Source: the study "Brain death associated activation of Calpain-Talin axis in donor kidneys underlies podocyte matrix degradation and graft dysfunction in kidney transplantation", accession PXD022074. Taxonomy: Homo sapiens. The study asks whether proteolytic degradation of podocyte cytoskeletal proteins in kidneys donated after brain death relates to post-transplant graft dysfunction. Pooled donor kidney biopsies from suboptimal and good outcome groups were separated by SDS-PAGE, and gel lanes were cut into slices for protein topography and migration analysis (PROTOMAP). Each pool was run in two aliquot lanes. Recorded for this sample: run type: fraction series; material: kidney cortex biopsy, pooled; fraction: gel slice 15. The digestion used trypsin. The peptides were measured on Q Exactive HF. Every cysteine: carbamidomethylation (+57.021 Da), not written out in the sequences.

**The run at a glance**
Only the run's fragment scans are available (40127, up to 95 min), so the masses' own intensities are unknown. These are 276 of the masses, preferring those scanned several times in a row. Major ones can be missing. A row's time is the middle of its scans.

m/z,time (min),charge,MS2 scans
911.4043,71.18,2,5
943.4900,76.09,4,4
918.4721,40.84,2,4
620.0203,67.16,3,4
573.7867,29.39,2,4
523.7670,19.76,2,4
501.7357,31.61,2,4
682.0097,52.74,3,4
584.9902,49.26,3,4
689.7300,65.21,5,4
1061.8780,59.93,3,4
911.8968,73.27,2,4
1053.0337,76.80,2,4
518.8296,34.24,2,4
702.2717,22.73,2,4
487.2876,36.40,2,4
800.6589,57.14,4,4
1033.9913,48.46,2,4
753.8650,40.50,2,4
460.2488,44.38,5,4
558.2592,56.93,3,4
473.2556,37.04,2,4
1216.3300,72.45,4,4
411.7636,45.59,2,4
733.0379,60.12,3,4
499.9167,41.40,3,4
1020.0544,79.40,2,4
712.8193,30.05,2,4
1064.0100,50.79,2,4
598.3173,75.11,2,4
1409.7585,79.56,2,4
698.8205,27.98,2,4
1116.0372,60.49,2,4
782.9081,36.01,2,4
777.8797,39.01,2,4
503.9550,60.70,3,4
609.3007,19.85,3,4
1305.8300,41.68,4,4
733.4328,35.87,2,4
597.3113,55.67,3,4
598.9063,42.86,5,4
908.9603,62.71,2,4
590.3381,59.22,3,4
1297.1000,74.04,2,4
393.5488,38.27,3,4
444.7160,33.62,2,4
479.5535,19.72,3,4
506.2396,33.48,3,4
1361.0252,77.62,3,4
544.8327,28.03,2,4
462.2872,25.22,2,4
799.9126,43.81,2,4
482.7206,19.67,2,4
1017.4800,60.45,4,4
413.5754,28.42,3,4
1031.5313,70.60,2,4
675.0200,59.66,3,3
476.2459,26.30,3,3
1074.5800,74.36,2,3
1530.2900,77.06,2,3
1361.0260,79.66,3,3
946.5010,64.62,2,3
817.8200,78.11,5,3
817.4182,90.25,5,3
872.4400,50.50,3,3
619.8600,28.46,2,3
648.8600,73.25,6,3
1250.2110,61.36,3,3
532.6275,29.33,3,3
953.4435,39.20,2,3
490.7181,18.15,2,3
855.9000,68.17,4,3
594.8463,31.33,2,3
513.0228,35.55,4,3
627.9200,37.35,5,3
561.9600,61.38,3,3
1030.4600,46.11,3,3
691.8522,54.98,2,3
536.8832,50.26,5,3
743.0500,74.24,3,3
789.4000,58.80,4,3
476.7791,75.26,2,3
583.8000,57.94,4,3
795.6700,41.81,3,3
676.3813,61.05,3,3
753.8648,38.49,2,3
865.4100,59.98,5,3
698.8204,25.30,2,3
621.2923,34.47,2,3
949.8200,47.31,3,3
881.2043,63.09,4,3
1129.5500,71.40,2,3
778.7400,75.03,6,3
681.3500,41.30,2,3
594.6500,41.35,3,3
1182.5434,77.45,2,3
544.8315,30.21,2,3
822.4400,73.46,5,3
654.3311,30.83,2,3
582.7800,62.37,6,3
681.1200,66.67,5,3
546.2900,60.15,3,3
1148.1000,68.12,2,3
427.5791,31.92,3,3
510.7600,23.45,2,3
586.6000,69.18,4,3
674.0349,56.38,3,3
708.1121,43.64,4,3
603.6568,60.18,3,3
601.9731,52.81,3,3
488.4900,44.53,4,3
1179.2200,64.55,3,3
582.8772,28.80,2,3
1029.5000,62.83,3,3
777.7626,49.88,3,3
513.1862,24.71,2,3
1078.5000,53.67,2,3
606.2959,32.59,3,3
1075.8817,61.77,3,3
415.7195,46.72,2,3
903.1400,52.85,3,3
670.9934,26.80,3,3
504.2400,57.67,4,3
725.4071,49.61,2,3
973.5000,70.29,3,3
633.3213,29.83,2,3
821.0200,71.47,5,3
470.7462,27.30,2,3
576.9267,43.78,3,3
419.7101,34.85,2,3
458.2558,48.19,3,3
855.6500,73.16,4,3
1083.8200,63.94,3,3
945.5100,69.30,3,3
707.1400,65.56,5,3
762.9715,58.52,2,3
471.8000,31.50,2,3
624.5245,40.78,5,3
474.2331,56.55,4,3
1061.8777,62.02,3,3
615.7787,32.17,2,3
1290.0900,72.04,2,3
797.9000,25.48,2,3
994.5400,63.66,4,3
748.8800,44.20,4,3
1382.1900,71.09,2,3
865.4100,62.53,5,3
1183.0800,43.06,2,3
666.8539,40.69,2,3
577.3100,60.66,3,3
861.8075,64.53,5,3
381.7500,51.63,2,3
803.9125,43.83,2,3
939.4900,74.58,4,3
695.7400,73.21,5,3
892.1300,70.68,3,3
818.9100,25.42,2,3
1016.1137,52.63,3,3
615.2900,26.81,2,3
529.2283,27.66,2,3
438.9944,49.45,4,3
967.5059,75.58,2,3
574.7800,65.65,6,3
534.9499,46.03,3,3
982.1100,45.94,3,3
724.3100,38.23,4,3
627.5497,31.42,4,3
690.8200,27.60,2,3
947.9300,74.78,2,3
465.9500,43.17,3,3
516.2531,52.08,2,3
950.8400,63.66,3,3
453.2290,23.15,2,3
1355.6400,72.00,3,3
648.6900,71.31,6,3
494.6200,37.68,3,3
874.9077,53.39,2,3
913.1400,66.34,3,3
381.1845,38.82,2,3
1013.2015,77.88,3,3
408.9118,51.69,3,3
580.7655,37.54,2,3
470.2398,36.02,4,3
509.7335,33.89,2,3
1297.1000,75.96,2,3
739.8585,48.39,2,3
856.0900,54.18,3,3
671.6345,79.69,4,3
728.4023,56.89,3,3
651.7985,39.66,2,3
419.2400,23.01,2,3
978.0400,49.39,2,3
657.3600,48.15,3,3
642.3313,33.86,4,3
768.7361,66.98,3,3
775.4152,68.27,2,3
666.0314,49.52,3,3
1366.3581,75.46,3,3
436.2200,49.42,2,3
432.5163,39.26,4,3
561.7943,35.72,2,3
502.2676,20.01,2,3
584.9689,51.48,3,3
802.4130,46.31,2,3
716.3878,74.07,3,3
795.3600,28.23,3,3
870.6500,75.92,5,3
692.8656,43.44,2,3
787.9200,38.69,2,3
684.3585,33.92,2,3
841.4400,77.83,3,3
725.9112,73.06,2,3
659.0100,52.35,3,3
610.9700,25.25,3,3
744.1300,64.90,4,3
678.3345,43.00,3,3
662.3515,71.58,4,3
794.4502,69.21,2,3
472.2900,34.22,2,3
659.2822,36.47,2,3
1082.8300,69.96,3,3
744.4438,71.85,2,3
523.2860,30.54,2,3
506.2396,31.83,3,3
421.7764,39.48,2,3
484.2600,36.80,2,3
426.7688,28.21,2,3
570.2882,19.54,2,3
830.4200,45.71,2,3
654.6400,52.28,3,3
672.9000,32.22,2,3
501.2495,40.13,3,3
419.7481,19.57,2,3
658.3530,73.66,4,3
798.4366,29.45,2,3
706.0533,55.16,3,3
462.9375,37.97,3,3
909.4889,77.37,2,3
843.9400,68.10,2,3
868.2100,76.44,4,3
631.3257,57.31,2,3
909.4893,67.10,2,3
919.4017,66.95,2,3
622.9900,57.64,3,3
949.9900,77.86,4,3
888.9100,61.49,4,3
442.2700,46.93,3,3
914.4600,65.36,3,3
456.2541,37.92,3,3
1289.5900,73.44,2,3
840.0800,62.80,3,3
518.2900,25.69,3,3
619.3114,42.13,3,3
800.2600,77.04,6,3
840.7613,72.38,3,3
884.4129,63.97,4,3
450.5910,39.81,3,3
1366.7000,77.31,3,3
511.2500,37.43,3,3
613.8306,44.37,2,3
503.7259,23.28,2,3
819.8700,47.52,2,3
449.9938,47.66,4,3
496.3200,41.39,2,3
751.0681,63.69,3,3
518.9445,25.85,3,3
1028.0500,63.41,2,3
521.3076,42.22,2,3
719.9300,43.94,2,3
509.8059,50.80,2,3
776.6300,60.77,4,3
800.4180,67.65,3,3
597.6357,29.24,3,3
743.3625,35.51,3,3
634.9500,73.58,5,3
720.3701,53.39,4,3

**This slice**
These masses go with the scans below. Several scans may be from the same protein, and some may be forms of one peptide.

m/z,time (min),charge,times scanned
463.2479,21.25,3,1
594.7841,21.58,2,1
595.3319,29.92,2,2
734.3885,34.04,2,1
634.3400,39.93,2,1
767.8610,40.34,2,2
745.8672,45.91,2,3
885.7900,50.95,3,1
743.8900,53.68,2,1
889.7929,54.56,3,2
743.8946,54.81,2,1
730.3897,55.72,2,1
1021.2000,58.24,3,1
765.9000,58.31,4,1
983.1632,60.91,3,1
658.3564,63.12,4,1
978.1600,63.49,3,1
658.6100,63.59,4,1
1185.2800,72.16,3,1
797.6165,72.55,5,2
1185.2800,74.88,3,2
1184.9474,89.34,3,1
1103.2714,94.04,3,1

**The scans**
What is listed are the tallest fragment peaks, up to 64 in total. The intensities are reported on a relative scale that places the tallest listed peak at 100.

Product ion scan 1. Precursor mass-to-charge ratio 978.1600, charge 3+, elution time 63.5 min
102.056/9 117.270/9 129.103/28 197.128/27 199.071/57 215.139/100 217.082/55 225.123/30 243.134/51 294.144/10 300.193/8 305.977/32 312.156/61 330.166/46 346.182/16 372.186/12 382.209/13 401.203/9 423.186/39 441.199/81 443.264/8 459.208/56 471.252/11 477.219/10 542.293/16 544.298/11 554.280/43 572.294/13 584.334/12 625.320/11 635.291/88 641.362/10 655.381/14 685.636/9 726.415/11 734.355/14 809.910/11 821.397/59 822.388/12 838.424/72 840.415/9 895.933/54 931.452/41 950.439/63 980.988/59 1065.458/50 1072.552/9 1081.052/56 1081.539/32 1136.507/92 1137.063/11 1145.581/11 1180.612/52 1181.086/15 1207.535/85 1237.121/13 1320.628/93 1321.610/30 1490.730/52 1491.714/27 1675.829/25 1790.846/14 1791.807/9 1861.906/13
Best candidate: ELSEIAQSIVAN[Deamidated]GKGILAADESVGTMGNR picked at isotope +1 (90%)
Marked peaks: a2 at 215.14 | y13 at 1320.63 | y11 at 1136.51 | y6 at 635.29 | y12 at 1207.54 | b4-18 at 441.20 | y17(2+) at 838.42 | y9 at 950.44 | b3-18 at 312.16 | y8 at 821.40 | y20(2+) at 980.99 | internal-SE-18 at 199.07 | y22(2+) at 1081.05 | b4 at 459.21 | internal-SE at 217.08 | y18(2+) at 895.93 | y24(2+) at 1180.61 | y15 at 1490.73 | b2 at 243.13 | y10 at 1065.46 | b3 at 330.17 | b5-18 at 554.28 | y19(2+) at 931.45 | b2-18 at 225.12 | y17 at 1675.83 | y3 at 346.18 | y7 at 734.36 | y18 at 1790.85 | y25(2+) at 1237.12 | b5 at 572.29 | y19 at 1861.91 | internal-AN[Deamidated]GK at 372.19 | y16(2+) at 809.91 | b6-18 at 625.32 | a5 at 544.30 | y4 at 477.22 | a1 at 102.06 | y22-17(2+) at 1072.55 | internal-SEIA at 401.20 | b8-18 at 840.42 | internal-SIV at 300.19

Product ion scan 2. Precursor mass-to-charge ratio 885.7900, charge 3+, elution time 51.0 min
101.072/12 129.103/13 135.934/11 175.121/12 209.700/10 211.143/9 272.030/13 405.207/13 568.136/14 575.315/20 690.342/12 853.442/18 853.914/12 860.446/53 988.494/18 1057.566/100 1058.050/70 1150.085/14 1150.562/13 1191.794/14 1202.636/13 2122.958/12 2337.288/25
Best candidate: LDQGGAPLAGTNKETTIQGLDGLSE[Methyl]R (40%); or other (60%)
Marked peaks: y20(2+) at 1057.57 | y8 at 860.45 | y5 at 575.32 | y9 at 988.49 | y23(2+) at 1150.09 | y3 at 405.21 | y11 at 1202.64 | y1 at 175.12 | imm. Q at 101.07 | y6 at 690.34 | internal-PL at 211.14

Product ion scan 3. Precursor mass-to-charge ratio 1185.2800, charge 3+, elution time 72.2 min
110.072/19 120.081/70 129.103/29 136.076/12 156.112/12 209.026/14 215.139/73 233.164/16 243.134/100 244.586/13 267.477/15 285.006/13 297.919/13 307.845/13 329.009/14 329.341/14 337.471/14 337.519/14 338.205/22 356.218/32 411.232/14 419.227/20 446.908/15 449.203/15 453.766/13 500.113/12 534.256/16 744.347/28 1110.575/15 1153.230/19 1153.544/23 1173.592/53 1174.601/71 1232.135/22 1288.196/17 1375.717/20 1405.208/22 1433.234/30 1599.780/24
Best candidate: EILFSVDSSIN[Deamidated]QSIGGVILFHETLYQKDSQGK (70%); or EILFSVDSSINQ[Deamidated]SIGGVILFHETLYQKDSQGK (10%); or EILFSVDSSINQSIGGVILFHETLYQ[Deamidated]KDSQGK (5%); or other (15%)
Marked peaks under the best match: b2 at 243.13 | a2 at 215.14 | y21(2+) at 1174.60 | imm. F at 120.08 | b3 at 356.22 | y26(2+) at 1433.23 | y1-18 at 129.10 | y29(2+) at 1599.78 | y22(2+) at 1232.14 | b3-18 at 338.21 | y4 at 419.23 | y25(2+) at 1375.72 | imm. H at 110.07 | y5 at 534.26 | internal-FSVD at 449.20 | y20(2+) at 1110.58 | imm. Y at 136.08

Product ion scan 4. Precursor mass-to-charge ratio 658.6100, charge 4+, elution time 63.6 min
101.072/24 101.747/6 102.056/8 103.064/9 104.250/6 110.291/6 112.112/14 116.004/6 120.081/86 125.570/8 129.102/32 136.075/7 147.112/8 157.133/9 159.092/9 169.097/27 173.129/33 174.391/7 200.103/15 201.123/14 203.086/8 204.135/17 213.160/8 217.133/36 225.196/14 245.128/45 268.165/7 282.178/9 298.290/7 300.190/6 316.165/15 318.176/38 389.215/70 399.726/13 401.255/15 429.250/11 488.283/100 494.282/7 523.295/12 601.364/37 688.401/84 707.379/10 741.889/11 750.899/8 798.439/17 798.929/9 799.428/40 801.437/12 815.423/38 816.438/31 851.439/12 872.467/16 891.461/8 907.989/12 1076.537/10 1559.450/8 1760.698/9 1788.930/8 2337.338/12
Best candidate: FPALTQEQKKELSEIAQSIVANGK picked at isotope +2 (95%)
Marked peaks: y5 at 488.28 | imm. F at 120.08 | y7 at 688.40 | y4 at 389.22 | b2 at 245.13 | y8-17 at 799.43 | b14(2+) at 815.42 | y3 at 318.18 | y6 at 601.36 | a2 at 217.13 | internal-LS-28 at 173.13 | y1-18 at 129.10 | internal-PA at 169.10 | imm. Q at 101.07 | y8-18 at 798.44 | y2 at 204.14 | internal-AQ at 200.10 | b3 at 316.17 | a4 at 401.26 | internal-LS at 201.12 | y8-18(2+) at 399.73 | b13-18(2+) at 741.89 | b4 at 429.25 | b12(2+) at 707.38 | internal-PAL at 282.18 | imm. E at 102.06 | y1 at 147.11 | internal-IV at 213.16 | b13(2+) at 750.90 | internal-SIV at 300.19

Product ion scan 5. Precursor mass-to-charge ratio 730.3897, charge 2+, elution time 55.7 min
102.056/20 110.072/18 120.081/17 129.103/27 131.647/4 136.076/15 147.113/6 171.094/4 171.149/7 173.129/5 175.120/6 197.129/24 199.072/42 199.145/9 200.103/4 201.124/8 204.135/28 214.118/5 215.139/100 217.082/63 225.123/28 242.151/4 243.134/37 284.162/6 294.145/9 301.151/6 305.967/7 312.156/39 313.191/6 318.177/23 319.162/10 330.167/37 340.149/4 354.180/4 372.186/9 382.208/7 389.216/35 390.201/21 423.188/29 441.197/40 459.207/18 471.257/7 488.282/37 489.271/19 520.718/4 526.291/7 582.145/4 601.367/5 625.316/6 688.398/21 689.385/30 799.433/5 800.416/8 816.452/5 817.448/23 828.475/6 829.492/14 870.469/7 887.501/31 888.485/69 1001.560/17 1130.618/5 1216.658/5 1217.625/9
Best candidate: ELSEIAQ[Deamidated]SIVANGK (90%)
Marked peaks: a2 at 215.14 | y9 at 888.49 | internal-SE at 217.08 | internal-SE-18 at 199.07 | b4-18 at 441.20 | b3-18 at 312.16 | b2 at 243.13 | b3 at 330.17 | y5 at 488.28 | y4 at 389.22 | b2-18 at 225.12 | y2 at 204.14 | y1-18 at 129.10 | y3 at 318.18 | y8 at 817.45 | y7 at 688.40 | a1 at 102.06 | b4 at 459.21 | y10 at 1001.56 | y12 at 1217.63 | y4-17 at 372.19 | internal-LS at 201.12 | y8-17 at 800.42 | y5-17 at 471.26 | y9-18 at 870.47 | y3-17 at 301.15 | b6-18 at 625.32 | y1 at 147.11 | y6 at 601.37 | y11 at 1130.62 | y8-18 at 799.43 | internal-LS-28 at 173.13

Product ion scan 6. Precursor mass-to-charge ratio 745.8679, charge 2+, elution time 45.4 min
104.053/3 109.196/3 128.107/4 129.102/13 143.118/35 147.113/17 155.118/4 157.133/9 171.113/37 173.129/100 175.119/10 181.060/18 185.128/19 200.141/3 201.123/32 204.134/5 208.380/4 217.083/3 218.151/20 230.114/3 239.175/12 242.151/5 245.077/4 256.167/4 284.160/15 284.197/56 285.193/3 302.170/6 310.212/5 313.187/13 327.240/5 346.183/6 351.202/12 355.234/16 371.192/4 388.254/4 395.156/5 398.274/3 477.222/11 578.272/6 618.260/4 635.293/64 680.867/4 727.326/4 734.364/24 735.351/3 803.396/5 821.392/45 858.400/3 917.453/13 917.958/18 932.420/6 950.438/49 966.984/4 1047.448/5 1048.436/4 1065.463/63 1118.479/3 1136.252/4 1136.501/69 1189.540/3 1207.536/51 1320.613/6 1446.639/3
Best candidate: GILAADESVGTMGNR (99%)
Marked peaks: y11 at 1136.50 | y6 at 635.29 | y10 at 1065.46 | b3 at 284.20 | y12 at 1207.54 | y9 at 950.44 | y8 at 821.39 | b2 at 171.11 | a2 at 143.12 | y7 at 734.36 | internal-LA at 185.13 | b4 at 355.23 | y4 at 477.22 | y1 at 175.12 | internal-LA-28 at 157.13 | y9-18 at 932.42 | y13 at 1320.61 | y3 at 346.18 | y5 at 578.27 | a4 at 327.24 | y10-18 at 1047.45 | internal-LAAD at 371.19 | internal-DE at 245.08 | y6-17 at 618.26 | internal-LAA at 256.17 | y10-17 at 1048.44 | imm. M at 104.05 | internal-ES at 217.08

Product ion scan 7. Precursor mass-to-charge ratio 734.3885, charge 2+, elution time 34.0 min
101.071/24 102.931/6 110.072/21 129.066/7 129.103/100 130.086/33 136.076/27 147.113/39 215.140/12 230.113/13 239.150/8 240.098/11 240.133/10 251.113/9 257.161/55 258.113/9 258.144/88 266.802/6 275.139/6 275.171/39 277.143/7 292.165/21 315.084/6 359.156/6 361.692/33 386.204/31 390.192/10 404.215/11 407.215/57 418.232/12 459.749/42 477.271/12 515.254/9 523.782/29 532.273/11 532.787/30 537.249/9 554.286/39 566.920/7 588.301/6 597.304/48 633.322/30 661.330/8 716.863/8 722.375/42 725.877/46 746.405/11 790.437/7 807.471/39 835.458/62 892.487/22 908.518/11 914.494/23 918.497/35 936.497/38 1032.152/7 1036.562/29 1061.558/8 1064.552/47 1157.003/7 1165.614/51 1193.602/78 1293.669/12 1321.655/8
Best candidate: [Acetyl]-AHRFPALTQEQK (99%)
Marked peaks: y1-18 at 129.10 | y2-17 at 258.14 | b10 at 1193.60 | b7 at 835.46 | b3 at 407.22 | y2-18 at 257.16 | a10 at 1165.61 | b10(2+) at 597.30 | b9 at 1064.55 | p-17(2+) at 725.88 | b8-18(2+) at 459.75 | b6 at 722.38 | b4 at 554.29 | y2 at 275.17 | y1 at 147.11 | b8 at 936.50 | b8-18 at 918.50 | y1-17 at 130.09 | b6(2+) at 361.69 | y3-18 at 386.20 | y5 at 633.32 | b9(2+) at 532.79 | a9 at 1036.56 | b9-18(2+) at 523.78 | imm. Q at 101.07 | y8 at 914.49 | imm. H at 110.07 | internal-TQ at 230.11 | internal-LT at 215.14 | a11 at 1293.67 | b7(2+) at 418.23 | y4 at 532.27 | y3 at 404.22 | y6 at 746.41 | b3-17 at 390.19 | b2 at 251.11 | y4-17 at 515.25 | b4-17 at 537.25 | y9 at 1061.56 | b11 at 1321.66 | b11(2+) at 661.33 | internal-TQE at 359.16 | b10-18(2+) at 588.30

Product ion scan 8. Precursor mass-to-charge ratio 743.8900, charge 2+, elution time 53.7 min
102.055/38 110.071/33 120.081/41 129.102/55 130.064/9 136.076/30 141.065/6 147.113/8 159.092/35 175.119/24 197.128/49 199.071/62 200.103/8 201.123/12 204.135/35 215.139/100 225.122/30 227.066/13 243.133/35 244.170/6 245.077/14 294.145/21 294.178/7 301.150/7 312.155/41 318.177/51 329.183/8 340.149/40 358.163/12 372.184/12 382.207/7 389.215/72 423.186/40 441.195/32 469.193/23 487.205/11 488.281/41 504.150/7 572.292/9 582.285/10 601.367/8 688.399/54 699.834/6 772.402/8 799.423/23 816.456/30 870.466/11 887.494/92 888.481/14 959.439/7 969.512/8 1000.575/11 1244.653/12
Against scan 5, the neutral mass is about 27.00 Da heavier. Shared peaks include that scan's b2, y1, y2, y3, y4, y5, y6 and y7. Shifted by that mass: scan 5's y12 to 1244.65.
Best candidate: ELS[Formyl]EIAQSIVANGK (90%)
Marked peaks: a2 at 215.14 | y9 at 887.49 | y4 at 389.22 | y1-18 at 129.10 | y7 at 688.40 | y3 at 318.18 | y5 at 488.28 | b3-18 at 340.15 | a1 at 102.06 | y2 at 204.14 | b2 at 243.13 | y8 at 816.46 | b2-18 at 225.12 | b4-18 at 469.19 | y8-17 at 799.42 | internal-S[Formyl]E at 245.08 | internal-S[Formyl]E-18 at 227.07 | b3 at 358.16 | y12 at 1244.65 | y4-17 at 372.18 | internal-SI at 201.12 | y10 at 1000.58 | y9-17 at 870.47 | b4 at 487.21 | b5-18 at 582.29 | y1 at 147.11 | internal-QSI at 329.18 | y6 at 601.37 | internal-AQ at 200.10 | y3-17 at 301.15

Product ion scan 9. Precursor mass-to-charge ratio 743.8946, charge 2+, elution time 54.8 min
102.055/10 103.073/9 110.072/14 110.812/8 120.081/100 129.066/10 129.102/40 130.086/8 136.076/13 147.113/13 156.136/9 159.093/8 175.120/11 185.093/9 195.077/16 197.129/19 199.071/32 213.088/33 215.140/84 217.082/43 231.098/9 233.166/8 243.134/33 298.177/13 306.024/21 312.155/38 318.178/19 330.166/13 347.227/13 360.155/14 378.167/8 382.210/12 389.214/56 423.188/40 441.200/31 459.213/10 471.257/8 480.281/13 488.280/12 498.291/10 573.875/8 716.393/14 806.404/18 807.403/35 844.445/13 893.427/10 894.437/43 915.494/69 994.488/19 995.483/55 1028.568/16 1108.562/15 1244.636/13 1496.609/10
The same precursor as scan 8. A modification may sit on another residue here, which would move the fragments between the two sites. Shared peaks include that scan's b2, y1, y3, y4, y5 and y12.
Best candidate: ELSEIAQS[Formyl]IVANGK (90%)
Marked peaks: a2 at 215.14 | y9 at 915.49 | y4 at 389.21 | y1-18 at 129.10 | b3-18 at 312.16 | b2 at 243.13 | b4-18 at 441.20 | y3 at 318.18 | y10 at 1028.57 | y7 at 716.39 | y12 at 1244.64 | b3 at 330.17 | y1 at 147.11 | y8 at 844.45 | y5 at 488.28 | a1 at 102.06 | b4 at 459.21 | y5-17 at 471.26 | y1-17 at 130.09

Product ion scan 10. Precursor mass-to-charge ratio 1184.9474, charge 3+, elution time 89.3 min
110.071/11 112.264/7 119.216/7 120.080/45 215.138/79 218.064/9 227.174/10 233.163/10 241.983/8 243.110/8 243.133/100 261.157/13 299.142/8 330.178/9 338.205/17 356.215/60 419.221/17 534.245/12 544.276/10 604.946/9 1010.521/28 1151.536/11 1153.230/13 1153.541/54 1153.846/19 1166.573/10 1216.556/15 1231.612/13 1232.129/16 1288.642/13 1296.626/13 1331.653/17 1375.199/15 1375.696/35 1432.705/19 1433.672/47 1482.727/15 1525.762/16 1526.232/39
Best candidate: EILFSVDSSINQSIGGVILFHETLYQKDSQGK (90%)
Marked peaks: b2 at 243.13 | a2 at 215.14 | b3 at 356.22 | imm. F at 120.08 | y25(2+) isotope at 1375.70 | y18(2+) at 1010.52 | y26(2+) at 1432.71 | b3-18 at 338.21 | y4 at 419.22 | y28(2+) at 1525.76 | y25(2+) at 1375.20 | y11 at 1296.63 | internal-LF at 261.16 | y5 at 534.25 | imm. H at 110.07 | internal-LF-28 at 233.16 | internal-IL at 227.17

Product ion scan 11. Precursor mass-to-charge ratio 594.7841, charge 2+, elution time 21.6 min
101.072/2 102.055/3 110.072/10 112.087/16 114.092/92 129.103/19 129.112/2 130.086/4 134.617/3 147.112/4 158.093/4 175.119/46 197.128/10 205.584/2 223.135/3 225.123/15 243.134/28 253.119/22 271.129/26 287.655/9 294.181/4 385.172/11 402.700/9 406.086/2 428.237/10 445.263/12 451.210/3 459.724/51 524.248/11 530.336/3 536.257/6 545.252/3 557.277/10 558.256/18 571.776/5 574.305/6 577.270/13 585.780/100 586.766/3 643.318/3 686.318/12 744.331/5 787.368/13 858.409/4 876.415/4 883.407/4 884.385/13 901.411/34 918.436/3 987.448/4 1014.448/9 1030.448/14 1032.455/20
Best candidate: [Acetyl]-VENTEENRR (90%)
Marked peaks: p-18(2+) at 585.78 | a1 at 114.09 | y7(2+) at 459.72 | y1 at 175.12 | y7-17 at 901.41 | a2 at 243.13 | b2 at 271.13 | b2-18 at 253.12 | imm. R-17 at 112.09 | y8-17 at 1030.45 | y6-17 at 787.37 | y3 at 445.26 | y5-17 at 686.32 | y8(2+) at 524.25 | b3 at 385.17 | y4-17 at 557.28 | y3-17 at 428.24 | y6(2+) at 402.70 | b8 at 1014.45 | y4(2+) at 287.66 | y4 at 574.31 | y1-17 at 158.09 | y7-17(2+) at 451.21 | y7 at 918.44 | imm. E at 102.06 | imm. R at 129.11

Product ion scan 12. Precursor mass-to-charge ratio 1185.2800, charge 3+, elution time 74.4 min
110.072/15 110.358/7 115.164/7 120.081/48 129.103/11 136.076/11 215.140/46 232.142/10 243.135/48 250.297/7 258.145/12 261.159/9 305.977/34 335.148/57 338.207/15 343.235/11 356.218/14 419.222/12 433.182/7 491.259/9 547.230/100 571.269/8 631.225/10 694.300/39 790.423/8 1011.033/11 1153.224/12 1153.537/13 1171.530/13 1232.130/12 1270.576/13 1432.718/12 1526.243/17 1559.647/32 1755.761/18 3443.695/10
Best candidate: EILFSVDSSIN[Deamidated]QSIGGVILFHETLYQKDSQGK (20%); or EILFSVDSSINQSIGGVILFHETLYQKDSQGK picked at isotope +1 (15%); or EILFSVDSSINQSIGGVILFHETLYQ[Deamidated]KDSQGK (15%); or other (50%)
Marked peaks under the best match: b2 at 243.14 | imm. F at 120.08 | a2 at 215.14 | y28(2+) at 1526.24 | b3-18 at 338.21 | imm. H at 110.07 | b3 at 356.22 | y22(2+) at 1232.13 | internal-SIG at 258.15 | y4 at 419.22 | y1-18 at 129.10 | imm. Y at 136.08

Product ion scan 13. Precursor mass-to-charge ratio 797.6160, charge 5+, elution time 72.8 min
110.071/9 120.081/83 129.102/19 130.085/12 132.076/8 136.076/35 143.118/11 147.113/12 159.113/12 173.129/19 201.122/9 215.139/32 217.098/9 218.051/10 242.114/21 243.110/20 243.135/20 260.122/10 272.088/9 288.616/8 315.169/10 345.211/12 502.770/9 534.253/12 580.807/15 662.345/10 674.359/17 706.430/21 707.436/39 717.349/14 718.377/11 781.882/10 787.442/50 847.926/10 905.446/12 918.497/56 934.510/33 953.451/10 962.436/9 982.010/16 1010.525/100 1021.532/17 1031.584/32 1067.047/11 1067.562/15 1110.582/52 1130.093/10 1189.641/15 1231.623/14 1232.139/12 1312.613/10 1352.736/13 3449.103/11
Compared with scan 10, this peptide measures about 431.22 Da heavier. Shared peaks include scan 10's y5 and y18(2+). Moved by the same mass: that scan's b2 to 674.36 (b5 here), b3 to 787.44 (b6 here).
Best candidate: QFREILFSVDSSINQSIGGVILFHETLYQKDSQGK (90%)
Marked peaks: y18(2+) at 1010.53 | imm. F at 120.08 | y20(2+) at 1110.58 | b6 at 787.44 | imm. Y at 136.08 | b7 at 934.51 | internal-TL at 215.14 | internal-NQ at 243.11 | internal-SI-28 at 173.13 | y1-18 at 129.10 | b8 at 1021.53 | b5 at 674.36 | y17(2+) at 982.01 | y22(2+) at 1231.62 | y12(2+) at 717.35 | y1-17 at 130.09 | y1 at 147.11 | y5 at 534.25 | y3-17 at 315.17 | y8 at 953.45 | y6 at 662.35 | y13-18(2+) at 781.88 | b8-17(2+) at 502.77 | internal-SI at 201.12 | imm. H at 110.07

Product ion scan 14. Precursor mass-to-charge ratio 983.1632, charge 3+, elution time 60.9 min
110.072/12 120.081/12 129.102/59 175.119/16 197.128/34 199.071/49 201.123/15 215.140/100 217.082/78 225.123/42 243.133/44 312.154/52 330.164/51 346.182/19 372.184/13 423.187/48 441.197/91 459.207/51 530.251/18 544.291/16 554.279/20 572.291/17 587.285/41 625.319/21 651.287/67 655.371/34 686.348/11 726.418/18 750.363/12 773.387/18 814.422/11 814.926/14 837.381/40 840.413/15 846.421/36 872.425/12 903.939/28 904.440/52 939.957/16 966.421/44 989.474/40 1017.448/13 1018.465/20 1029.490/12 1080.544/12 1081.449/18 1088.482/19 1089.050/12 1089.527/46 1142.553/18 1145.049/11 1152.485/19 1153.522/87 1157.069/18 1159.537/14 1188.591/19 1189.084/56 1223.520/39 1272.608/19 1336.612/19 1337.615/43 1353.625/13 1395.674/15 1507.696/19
Compared with scan 5, this peptide measures about 1487.70 Da heavier. Recurring here: scan 5's b2, b3 and b4.
Best candidate: ELSEIAQSIVAN[Deamidated]GKGILAADESVGTM[Oxidation]GNR (95%)
Marked peaks: a2 at 215.14 | b4-18 at 441.20 | internal-SE at 217.08 | y6 at 651.29 | y18(2+) isotope at 904.44 | b3-18 at 312.15 | b4 at 459.21 | b3 at 330.16 | internal-SE-18 at 199.07 | y9 at 966.42 | b2 at 243.13 | b2-18 at 225.12 | y6-64 at 587.29 | y8 at 837.38 | y12 at 1223.52 | y17(2+) at 846.42 | y18(2+) at 903.94 | b6-18 at 625.32 | b5-18 at 554.28 | y24(2+) at 1188.59 | y3 at 346.18 | y13-64 at 1272.61 | y11 at 1152.49 | y13 at 1336.61 | y10 at 1081.45 | y8-64 at 773.39 | b5 at 572.29 | y1 at 175.12 | b8-18 at 840.41 | internal-LS at 201.12 | y17-64(2+) isotope at 814.93 | y12-64 at 1159.54 | internal-AN[Deamidated]GK at 372.18 | y22(2+) at 1089.05 | y7 at 750.36 | y22-17(2+) at 1080.54 | y17-64(2+) at 814.42

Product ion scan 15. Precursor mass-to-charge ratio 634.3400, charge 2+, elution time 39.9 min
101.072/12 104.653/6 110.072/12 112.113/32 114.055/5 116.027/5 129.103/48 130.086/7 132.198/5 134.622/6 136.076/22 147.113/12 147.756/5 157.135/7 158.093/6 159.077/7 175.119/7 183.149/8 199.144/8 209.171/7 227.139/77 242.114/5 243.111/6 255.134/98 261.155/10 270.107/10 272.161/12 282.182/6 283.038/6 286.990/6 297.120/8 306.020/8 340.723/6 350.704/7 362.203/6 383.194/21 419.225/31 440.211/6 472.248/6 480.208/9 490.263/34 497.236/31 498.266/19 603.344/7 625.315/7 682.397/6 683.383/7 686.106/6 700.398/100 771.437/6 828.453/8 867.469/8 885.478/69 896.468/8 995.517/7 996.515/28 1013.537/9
Best candidate: [Delta:H(2)C(2)]-LDQGGAPLAGTNK (90%)
Marked peaks: y7 at 700.40 | b2 at 255.13 | a2 at 227.14 | y10 at 885.48 | y1-18 at 129.10 | y5 at 490.26 | a1 at 112.11 | b5 at 497.24 | y4 at 419.23 | y11-17 at 996.52 | b3 at 383.19 | y11-18(2+) at 498.27 | imm. Q at 101.07 | y1 at 147.11 | y2 at 261.16 | y11 at 1013.54 | b5-17 at 480.21 | y10-18 at 867.47 | y9 at 828.45 | y1-17 at 130.09 | y7-17 at 683.38 | internal-GT at 159.08 | y11-18 at 995.52 | y6 at 603.34 | y7(2+) at 350.70 | b4 at 440.21 | internal-QGG at 243.11 | y3 at 362.20 | internal-APL at 282.18 | y8 at 771.44 | y7-18 at 682.40 | y5-18 at 472.25

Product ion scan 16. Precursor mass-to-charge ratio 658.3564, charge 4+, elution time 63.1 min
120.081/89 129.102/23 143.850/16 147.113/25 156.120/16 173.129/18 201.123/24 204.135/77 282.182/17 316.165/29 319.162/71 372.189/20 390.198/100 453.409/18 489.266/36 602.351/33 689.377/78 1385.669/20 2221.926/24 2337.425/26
Best candidate: FPALTQEQKKELSEIAQSIVAN[Deamidated]GK (90%)
Marked peaks: y4 at 390.20 | imm. F at 120.08 | y7 at 689.38 | y2 at 204.14 | y3 at 319.16 | y5 at 489.27 | y6 at 602.35 | b3 at 316.17 | y1 at 147.11 | internal-LS at 201.12 | y1-18 at 129.10 | y4-18 at 372.19 | internal-LS-28 at 173.13 | internal-PAL at 282.18

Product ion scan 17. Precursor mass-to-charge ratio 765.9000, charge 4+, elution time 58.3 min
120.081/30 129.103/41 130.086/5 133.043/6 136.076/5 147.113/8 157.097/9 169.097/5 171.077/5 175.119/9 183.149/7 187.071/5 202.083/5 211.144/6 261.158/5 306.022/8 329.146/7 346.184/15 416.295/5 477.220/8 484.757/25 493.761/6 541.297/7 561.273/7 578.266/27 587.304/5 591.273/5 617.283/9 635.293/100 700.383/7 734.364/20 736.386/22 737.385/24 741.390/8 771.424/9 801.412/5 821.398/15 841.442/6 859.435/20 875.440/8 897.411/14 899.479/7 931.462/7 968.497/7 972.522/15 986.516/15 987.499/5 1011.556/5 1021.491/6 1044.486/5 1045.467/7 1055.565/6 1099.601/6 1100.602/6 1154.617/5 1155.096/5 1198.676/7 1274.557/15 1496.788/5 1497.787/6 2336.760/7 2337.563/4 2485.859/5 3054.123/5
Best candidate: KELSEIAQSIVAN[Deamidated]GKGILAADESVGTMGNR picked at isotope +1 (90%)
Marked peaks: y6 at 635.29 | internal-VG-28 at 129.10 | y5 at 578.27 | b9-18(2+) at 484.76 | y7 at 734.36 | y3 at 346.18 | y8 at 821.40 | b9 at 986.52 | y1 at 175.12 | internal-VG at 157.10 | y6-18 at 617.28 | b7 at 771.42 | y4 at 477.22 | y19(2+) at 931.46 | b6 at 700.38 | b8 at 899.48 | b9-18 at 968.50 | b11 at 1198.68 | b10-18(2+) at 541.30 | b10 isotope at 1100.60 | b10 at 1099.60 | b21(2+) at 1055.57 | b9(2+) at 493.76 | internal-AN[Deamidated] at 187.07 | b5 at 587.30 | b23-18(2+) at 1154.62 | b23-17(2+) at 1155.10 | y16-17(2+) at 801.41

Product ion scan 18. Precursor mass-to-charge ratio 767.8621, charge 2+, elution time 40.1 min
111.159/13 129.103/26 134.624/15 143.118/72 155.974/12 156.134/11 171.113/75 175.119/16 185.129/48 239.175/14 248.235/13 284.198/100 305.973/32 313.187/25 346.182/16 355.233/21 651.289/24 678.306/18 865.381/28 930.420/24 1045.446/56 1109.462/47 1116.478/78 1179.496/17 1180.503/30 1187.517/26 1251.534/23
Against scan 6, the neutral mass is about 43.99 Da heavier. Shared peaks include that scan's b2, b3, b4, y1 and y3. Shifted by that mass: that scan's y8 to 865.38, y10 to 1109.46, y11 to 1180.50, y12 to 1251.53.
Best candidate: GILAADES[Formyl]VGTM[Oxidation]GNR (85%); or other (15%)
Marked peaks: b3 at 284.20 | b2 at 171.11 | a2 at 143.12 | internal-LA at 185.13 | y10 at 1109.46 | y11 at 1180.50 | y8 at 865.38 | y6 at 651.29 | y12 at 1251.53 | b4 at 355.23 | y3 at 346.18 | y1 at 175.12

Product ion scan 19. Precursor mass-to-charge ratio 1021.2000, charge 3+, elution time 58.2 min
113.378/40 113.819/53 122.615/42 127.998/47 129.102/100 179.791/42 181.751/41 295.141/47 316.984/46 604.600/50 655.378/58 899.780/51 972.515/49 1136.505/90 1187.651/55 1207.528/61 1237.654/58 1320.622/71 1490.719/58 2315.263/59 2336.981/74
Best candidate: KELSEIAQSIVAN[Deamidated]GKGILAADESVGTMGNR picked at isotope +2 (40%); or KELSEIAQSIVANGKGILAADESVGTMGNR picked at isotope +3 (20%); or other (40%)
The 1 Da shift has two readings: isotope or deamidation.
Marked peaks under the best match: y11 at 1136.51 | y13 at 1320.62 | y12 at 1207.53 | y15 at 1490.72

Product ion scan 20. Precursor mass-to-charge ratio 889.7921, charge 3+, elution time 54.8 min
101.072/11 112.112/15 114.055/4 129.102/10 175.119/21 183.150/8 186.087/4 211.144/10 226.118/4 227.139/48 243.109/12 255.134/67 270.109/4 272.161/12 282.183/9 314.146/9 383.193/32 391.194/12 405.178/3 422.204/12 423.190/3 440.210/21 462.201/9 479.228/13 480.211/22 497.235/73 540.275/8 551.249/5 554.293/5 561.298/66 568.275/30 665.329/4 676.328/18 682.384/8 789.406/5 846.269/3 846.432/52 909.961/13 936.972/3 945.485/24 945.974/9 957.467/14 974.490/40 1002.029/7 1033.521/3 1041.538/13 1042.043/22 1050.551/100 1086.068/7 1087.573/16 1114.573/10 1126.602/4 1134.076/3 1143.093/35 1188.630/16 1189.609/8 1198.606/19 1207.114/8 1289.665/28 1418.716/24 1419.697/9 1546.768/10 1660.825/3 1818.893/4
Against scan 15, this peptide measures about 1399.69 Da heavier. Shared peaks include that scan's b2, b3, b4 and b5. Moved by the same mass, divided by the ion's charge: scan 15's y2 to 1660.83 (y15 here), y4 to 1818.89 (y17 here), y7(2+) to 1050.55 (y20(2+) here).
Best candidate: [Delta:H(2)C(2)]-LDQGGAPLAGTNKETTIQGLDGLSER (85%); or other (15%)
Marked peaks: y20(2+) at 1050.55 | b5 at 497.24 | b2 at 255.13 | y5 at 561.30 | y8 at 846.43 | a2 at 227.14 | y9 at 974.49 | y23(2+) at 1143.09 | b3 at 383.19 | b6 at 568.28 | y12 at 1289.67 | y18(2+) at 945.49 | y13 at 1418.72 | y20-17(2+) at 1042.04 | b5-17 at 480.21 | y1 at 175.12 | b4 at 440.21 | y24-17(2+) at 1198.61 | y6 at 676.33 | y11 at 1188.63 | y10 at 1087.57 | a1 at 112.11 | y9-17 at 957.47 | y17(2+) at 909.96 | y20-18(2+) at 1041.54 | b5-18 at 479.23 | b4-18 at 422.20 | y3 at 391.19 | internal-QGG at 243.11 | imm. Q at 101.07 | internal-PL at 211.14 | y22(2+) at 1114.57 | internal-APL at 282.18 | internal-QGGA at 314.15 | y24(2+) at 1207.11 | a6 at 540.28 | internal-PL-28 at 183.15 | y21(2+) at 1086.07 | y19(2+) at 1002.03 | y7 at 789.41 | b6-17 at 551.25 | internal-PLAGTN at 554.29 | internal-QG at 186.09 | b7 at 665.33 | internal-GAP at 226.12 | y17 at 1818.89 | y18-17(2+) at 936.97 | y15 at 1660.83 | y23-18(2+) at 1134.08 | b4-17 at 423.19

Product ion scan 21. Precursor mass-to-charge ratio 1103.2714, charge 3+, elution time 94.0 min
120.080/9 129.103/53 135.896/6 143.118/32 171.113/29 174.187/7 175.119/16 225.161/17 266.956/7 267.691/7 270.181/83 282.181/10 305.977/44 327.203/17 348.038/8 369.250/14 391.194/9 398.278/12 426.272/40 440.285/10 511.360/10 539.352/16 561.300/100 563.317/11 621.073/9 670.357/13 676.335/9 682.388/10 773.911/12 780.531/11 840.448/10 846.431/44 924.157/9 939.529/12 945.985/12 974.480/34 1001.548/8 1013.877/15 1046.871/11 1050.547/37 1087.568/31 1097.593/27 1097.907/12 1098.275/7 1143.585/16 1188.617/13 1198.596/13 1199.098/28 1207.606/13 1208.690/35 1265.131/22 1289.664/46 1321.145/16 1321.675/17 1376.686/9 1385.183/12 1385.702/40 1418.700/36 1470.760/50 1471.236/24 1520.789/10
Compared with scan 20, the neutral mass is about 640.44 Da heavier. Recurring here: that scan's y6, y8, y9, y10, y11, y12, y13 and y20(2+). Shifted by that mass: scan 20's b6 to 1208.69 (b13 here).
Best candidate: GIVVGIKLDQGGAPLAGTNKETTIQGLDGLSER (99%)
Marked peaks: y5 at 561.30 | b3 at 270.18 | y12 at 1289.66 | y8 at 846.43 | b5 at 426.27 | y20(2+) at 1050.55 | y13 at 1418.70 | b13 at 1208.69 | y9 at 974.48 | a2 at 143.12 | y10 at 1087.57 | b2 at 171.11 | y24-17(2+) isotope at 1199.10 | p-17(3+) at 1097.59 | y1 at 175.12 | b6 at 539.35 | b4 at 369.25 | y24-17(2+) at 1198.60 | y11 at 1188.62 | y14(2+) at 773.91 | a5 at 398.28 | b8 at 780.53 | internal-APL at 282.18 | a6 at 511.36 | y27-17(2+) at 1376.69 | y3 at 391.19 | y6 at 676.34 | b21-17(2+) at 1001.55

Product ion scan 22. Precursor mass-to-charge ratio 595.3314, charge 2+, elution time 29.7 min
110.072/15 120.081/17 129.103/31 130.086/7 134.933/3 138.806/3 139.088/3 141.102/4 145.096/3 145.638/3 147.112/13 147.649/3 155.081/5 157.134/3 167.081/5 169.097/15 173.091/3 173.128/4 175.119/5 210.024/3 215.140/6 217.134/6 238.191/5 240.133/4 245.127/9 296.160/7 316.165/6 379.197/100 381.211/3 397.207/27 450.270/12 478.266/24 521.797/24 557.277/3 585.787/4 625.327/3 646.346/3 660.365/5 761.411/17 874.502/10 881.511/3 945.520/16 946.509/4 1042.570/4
Best candidate: FPALTQEQKK (99%)
Marked peaks: y1-18 at 129.10 | y9(2+) at 521.80 | imm. F at 120.08 | y6 at 761.41 | y8 at 945.52 | y1 at 147.11 | y7 at 874.50 | b2 at 245.13 | y1-17 at 130.09 | a2 at 217.13 | b3 at 316.17 | y5 at 660.37 | y9 at 1042.57 | y6(2+) at 381.21

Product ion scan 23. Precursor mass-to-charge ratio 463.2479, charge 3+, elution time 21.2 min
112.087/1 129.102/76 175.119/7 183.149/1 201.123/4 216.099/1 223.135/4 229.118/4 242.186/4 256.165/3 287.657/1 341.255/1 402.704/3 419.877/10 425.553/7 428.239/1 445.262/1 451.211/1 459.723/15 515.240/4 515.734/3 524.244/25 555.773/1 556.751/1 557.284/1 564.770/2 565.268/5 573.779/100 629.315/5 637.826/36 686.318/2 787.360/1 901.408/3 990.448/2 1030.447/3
Relative to scan 11, this peptide measures about 199.17 Da heavier. The peaks in common include that scan's y1, y3, y4(2+), y6(2+), y7(2+) and y8(2+).
Best candidate: IKVENTEENRR (99%)
Marked peaks: y9(2+) at 573.78 | y10(2+) at 637.83 | y8(2+) at 524.24 | y7(2+) at 459.72 | y1 at 175.12 | y10(3+) at 425.55 | y9-17(2+) at 565.27 | y10-17(2+) at 629.32 | b2 at 242.19 | y3(2+) at 223.14 | internal-VE-28 at 201.12 | y8-18(2+) at 515.24 | internal-VE at 229.12 | y7-17 at 901.41 | y8-17(2+) at 515.73 | y8-17 at 1030.45 | y6(2+) at 402.70 | y5-17 at 686.32 | y9-18(2+) at 564.77 | y7-17(2+) at 451.21 | y3 at 445.26 | imm. R-17 at 112.09 | y4-17 at 557.28 | internal-NT at 216.10 | y3-17 at 428.24 | y4(2+) at 287.66 | b3 at 341.26

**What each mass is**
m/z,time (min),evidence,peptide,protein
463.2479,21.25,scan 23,IKVENTEENRR,ALDOB
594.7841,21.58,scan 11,[Acetyl]-VENTEENRR,ALDOB (or a close relative)
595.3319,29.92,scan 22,FPALTQEQKK,ALDOB
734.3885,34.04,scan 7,[Acetyl]-AHRFPALTQEQK,ALDOB
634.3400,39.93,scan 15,[Delta:H(2)C(2)]-LDQGGAPLAGTNK,ALDOB
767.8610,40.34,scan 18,GILAADES[Formyl]VGTM[Oxidation]GNR,ALDOB
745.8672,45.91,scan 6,GILAADESVGTMGNR,ALDOB
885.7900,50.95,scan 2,LDQGGAPLAGTNKETTIQGLDGLSE[Methyl]R (only a guess),"ALDOB, if the peptide is right"
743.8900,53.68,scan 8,ELS[Formyl]EIAQSIVANGK,ALDOB
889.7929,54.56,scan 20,[Delta:H(2)C(2)]-LDQGGAPLAGTNKETTIQGLDGLSER,ALDOB
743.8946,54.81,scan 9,ELSEIAQS[Formyl]IVANGK,ALDOB
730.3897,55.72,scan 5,ELSEIAQ[Deamidated]SIVANGK,ALDOB
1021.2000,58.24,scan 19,KELSEIAQSIVAN[Deamidated]GKGILAADESVGTMGNR picked at isotope +2 (only a guess),"ALDOB, if the peptide is right"
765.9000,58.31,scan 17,KELSEIAQSIVAN[Deamidated]GKGILAADESVGTMGNR picked at isotope +1,ALDOB
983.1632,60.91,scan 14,ELSEIAQSIVAN[Deamidated]GKGILAADESVGTM[Oxidation]GNR,ALDOB
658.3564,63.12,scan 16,FPALTQEQKKELSEIAQSIVAN[Deamidated]GK,ALDOB
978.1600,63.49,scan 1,ELSEIAQSIVAN[Deamidated]GKGILAADESVGTMGNR picked at isotope +1,ALDOB
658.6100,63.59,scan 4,FPALTQEQKKELSEIAQSIVANGK picked at isotope +2,ALDOB
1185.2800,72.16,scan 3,EILFSVDSSIN[Deamidated]QSIGGVILFHETLYQKDSQGK (uncertain),ALDOB
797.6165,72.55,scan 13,QFREILFSVDSSINQSIGGVILFHETLYQKDSQGK,ALDOB
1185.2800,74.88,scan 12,EILFSVDSSIN[Deamidated]QSIGGVILFHETLYQKDSQGK (only a guess),"ALDOB, if the peptide is right"
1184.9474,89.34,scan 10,EILFSVDSSINQSIGGVILFHETLYQKDSQGK,ALDOB
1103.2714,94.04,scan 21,GIVVGIKLDQGGAPLAGTNKETTIQGLDGLSER,ALDOB

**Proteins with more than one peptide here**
- Scans 1, 3, 4, 5, 6, 7, 8, 9, 10, 11, 13, 14, 15, 16, 17, 18, 20, 21, 22 and 23: 14 peptides of Fructose-bisphosphate aldolase B (ALDOB, P05062). These scans cover residues 2-43, 47-92 and 102-134 of its 364 residues. 1 of the peptides could also come from a close relative. Scans 2, 12 and 19 may belong here too.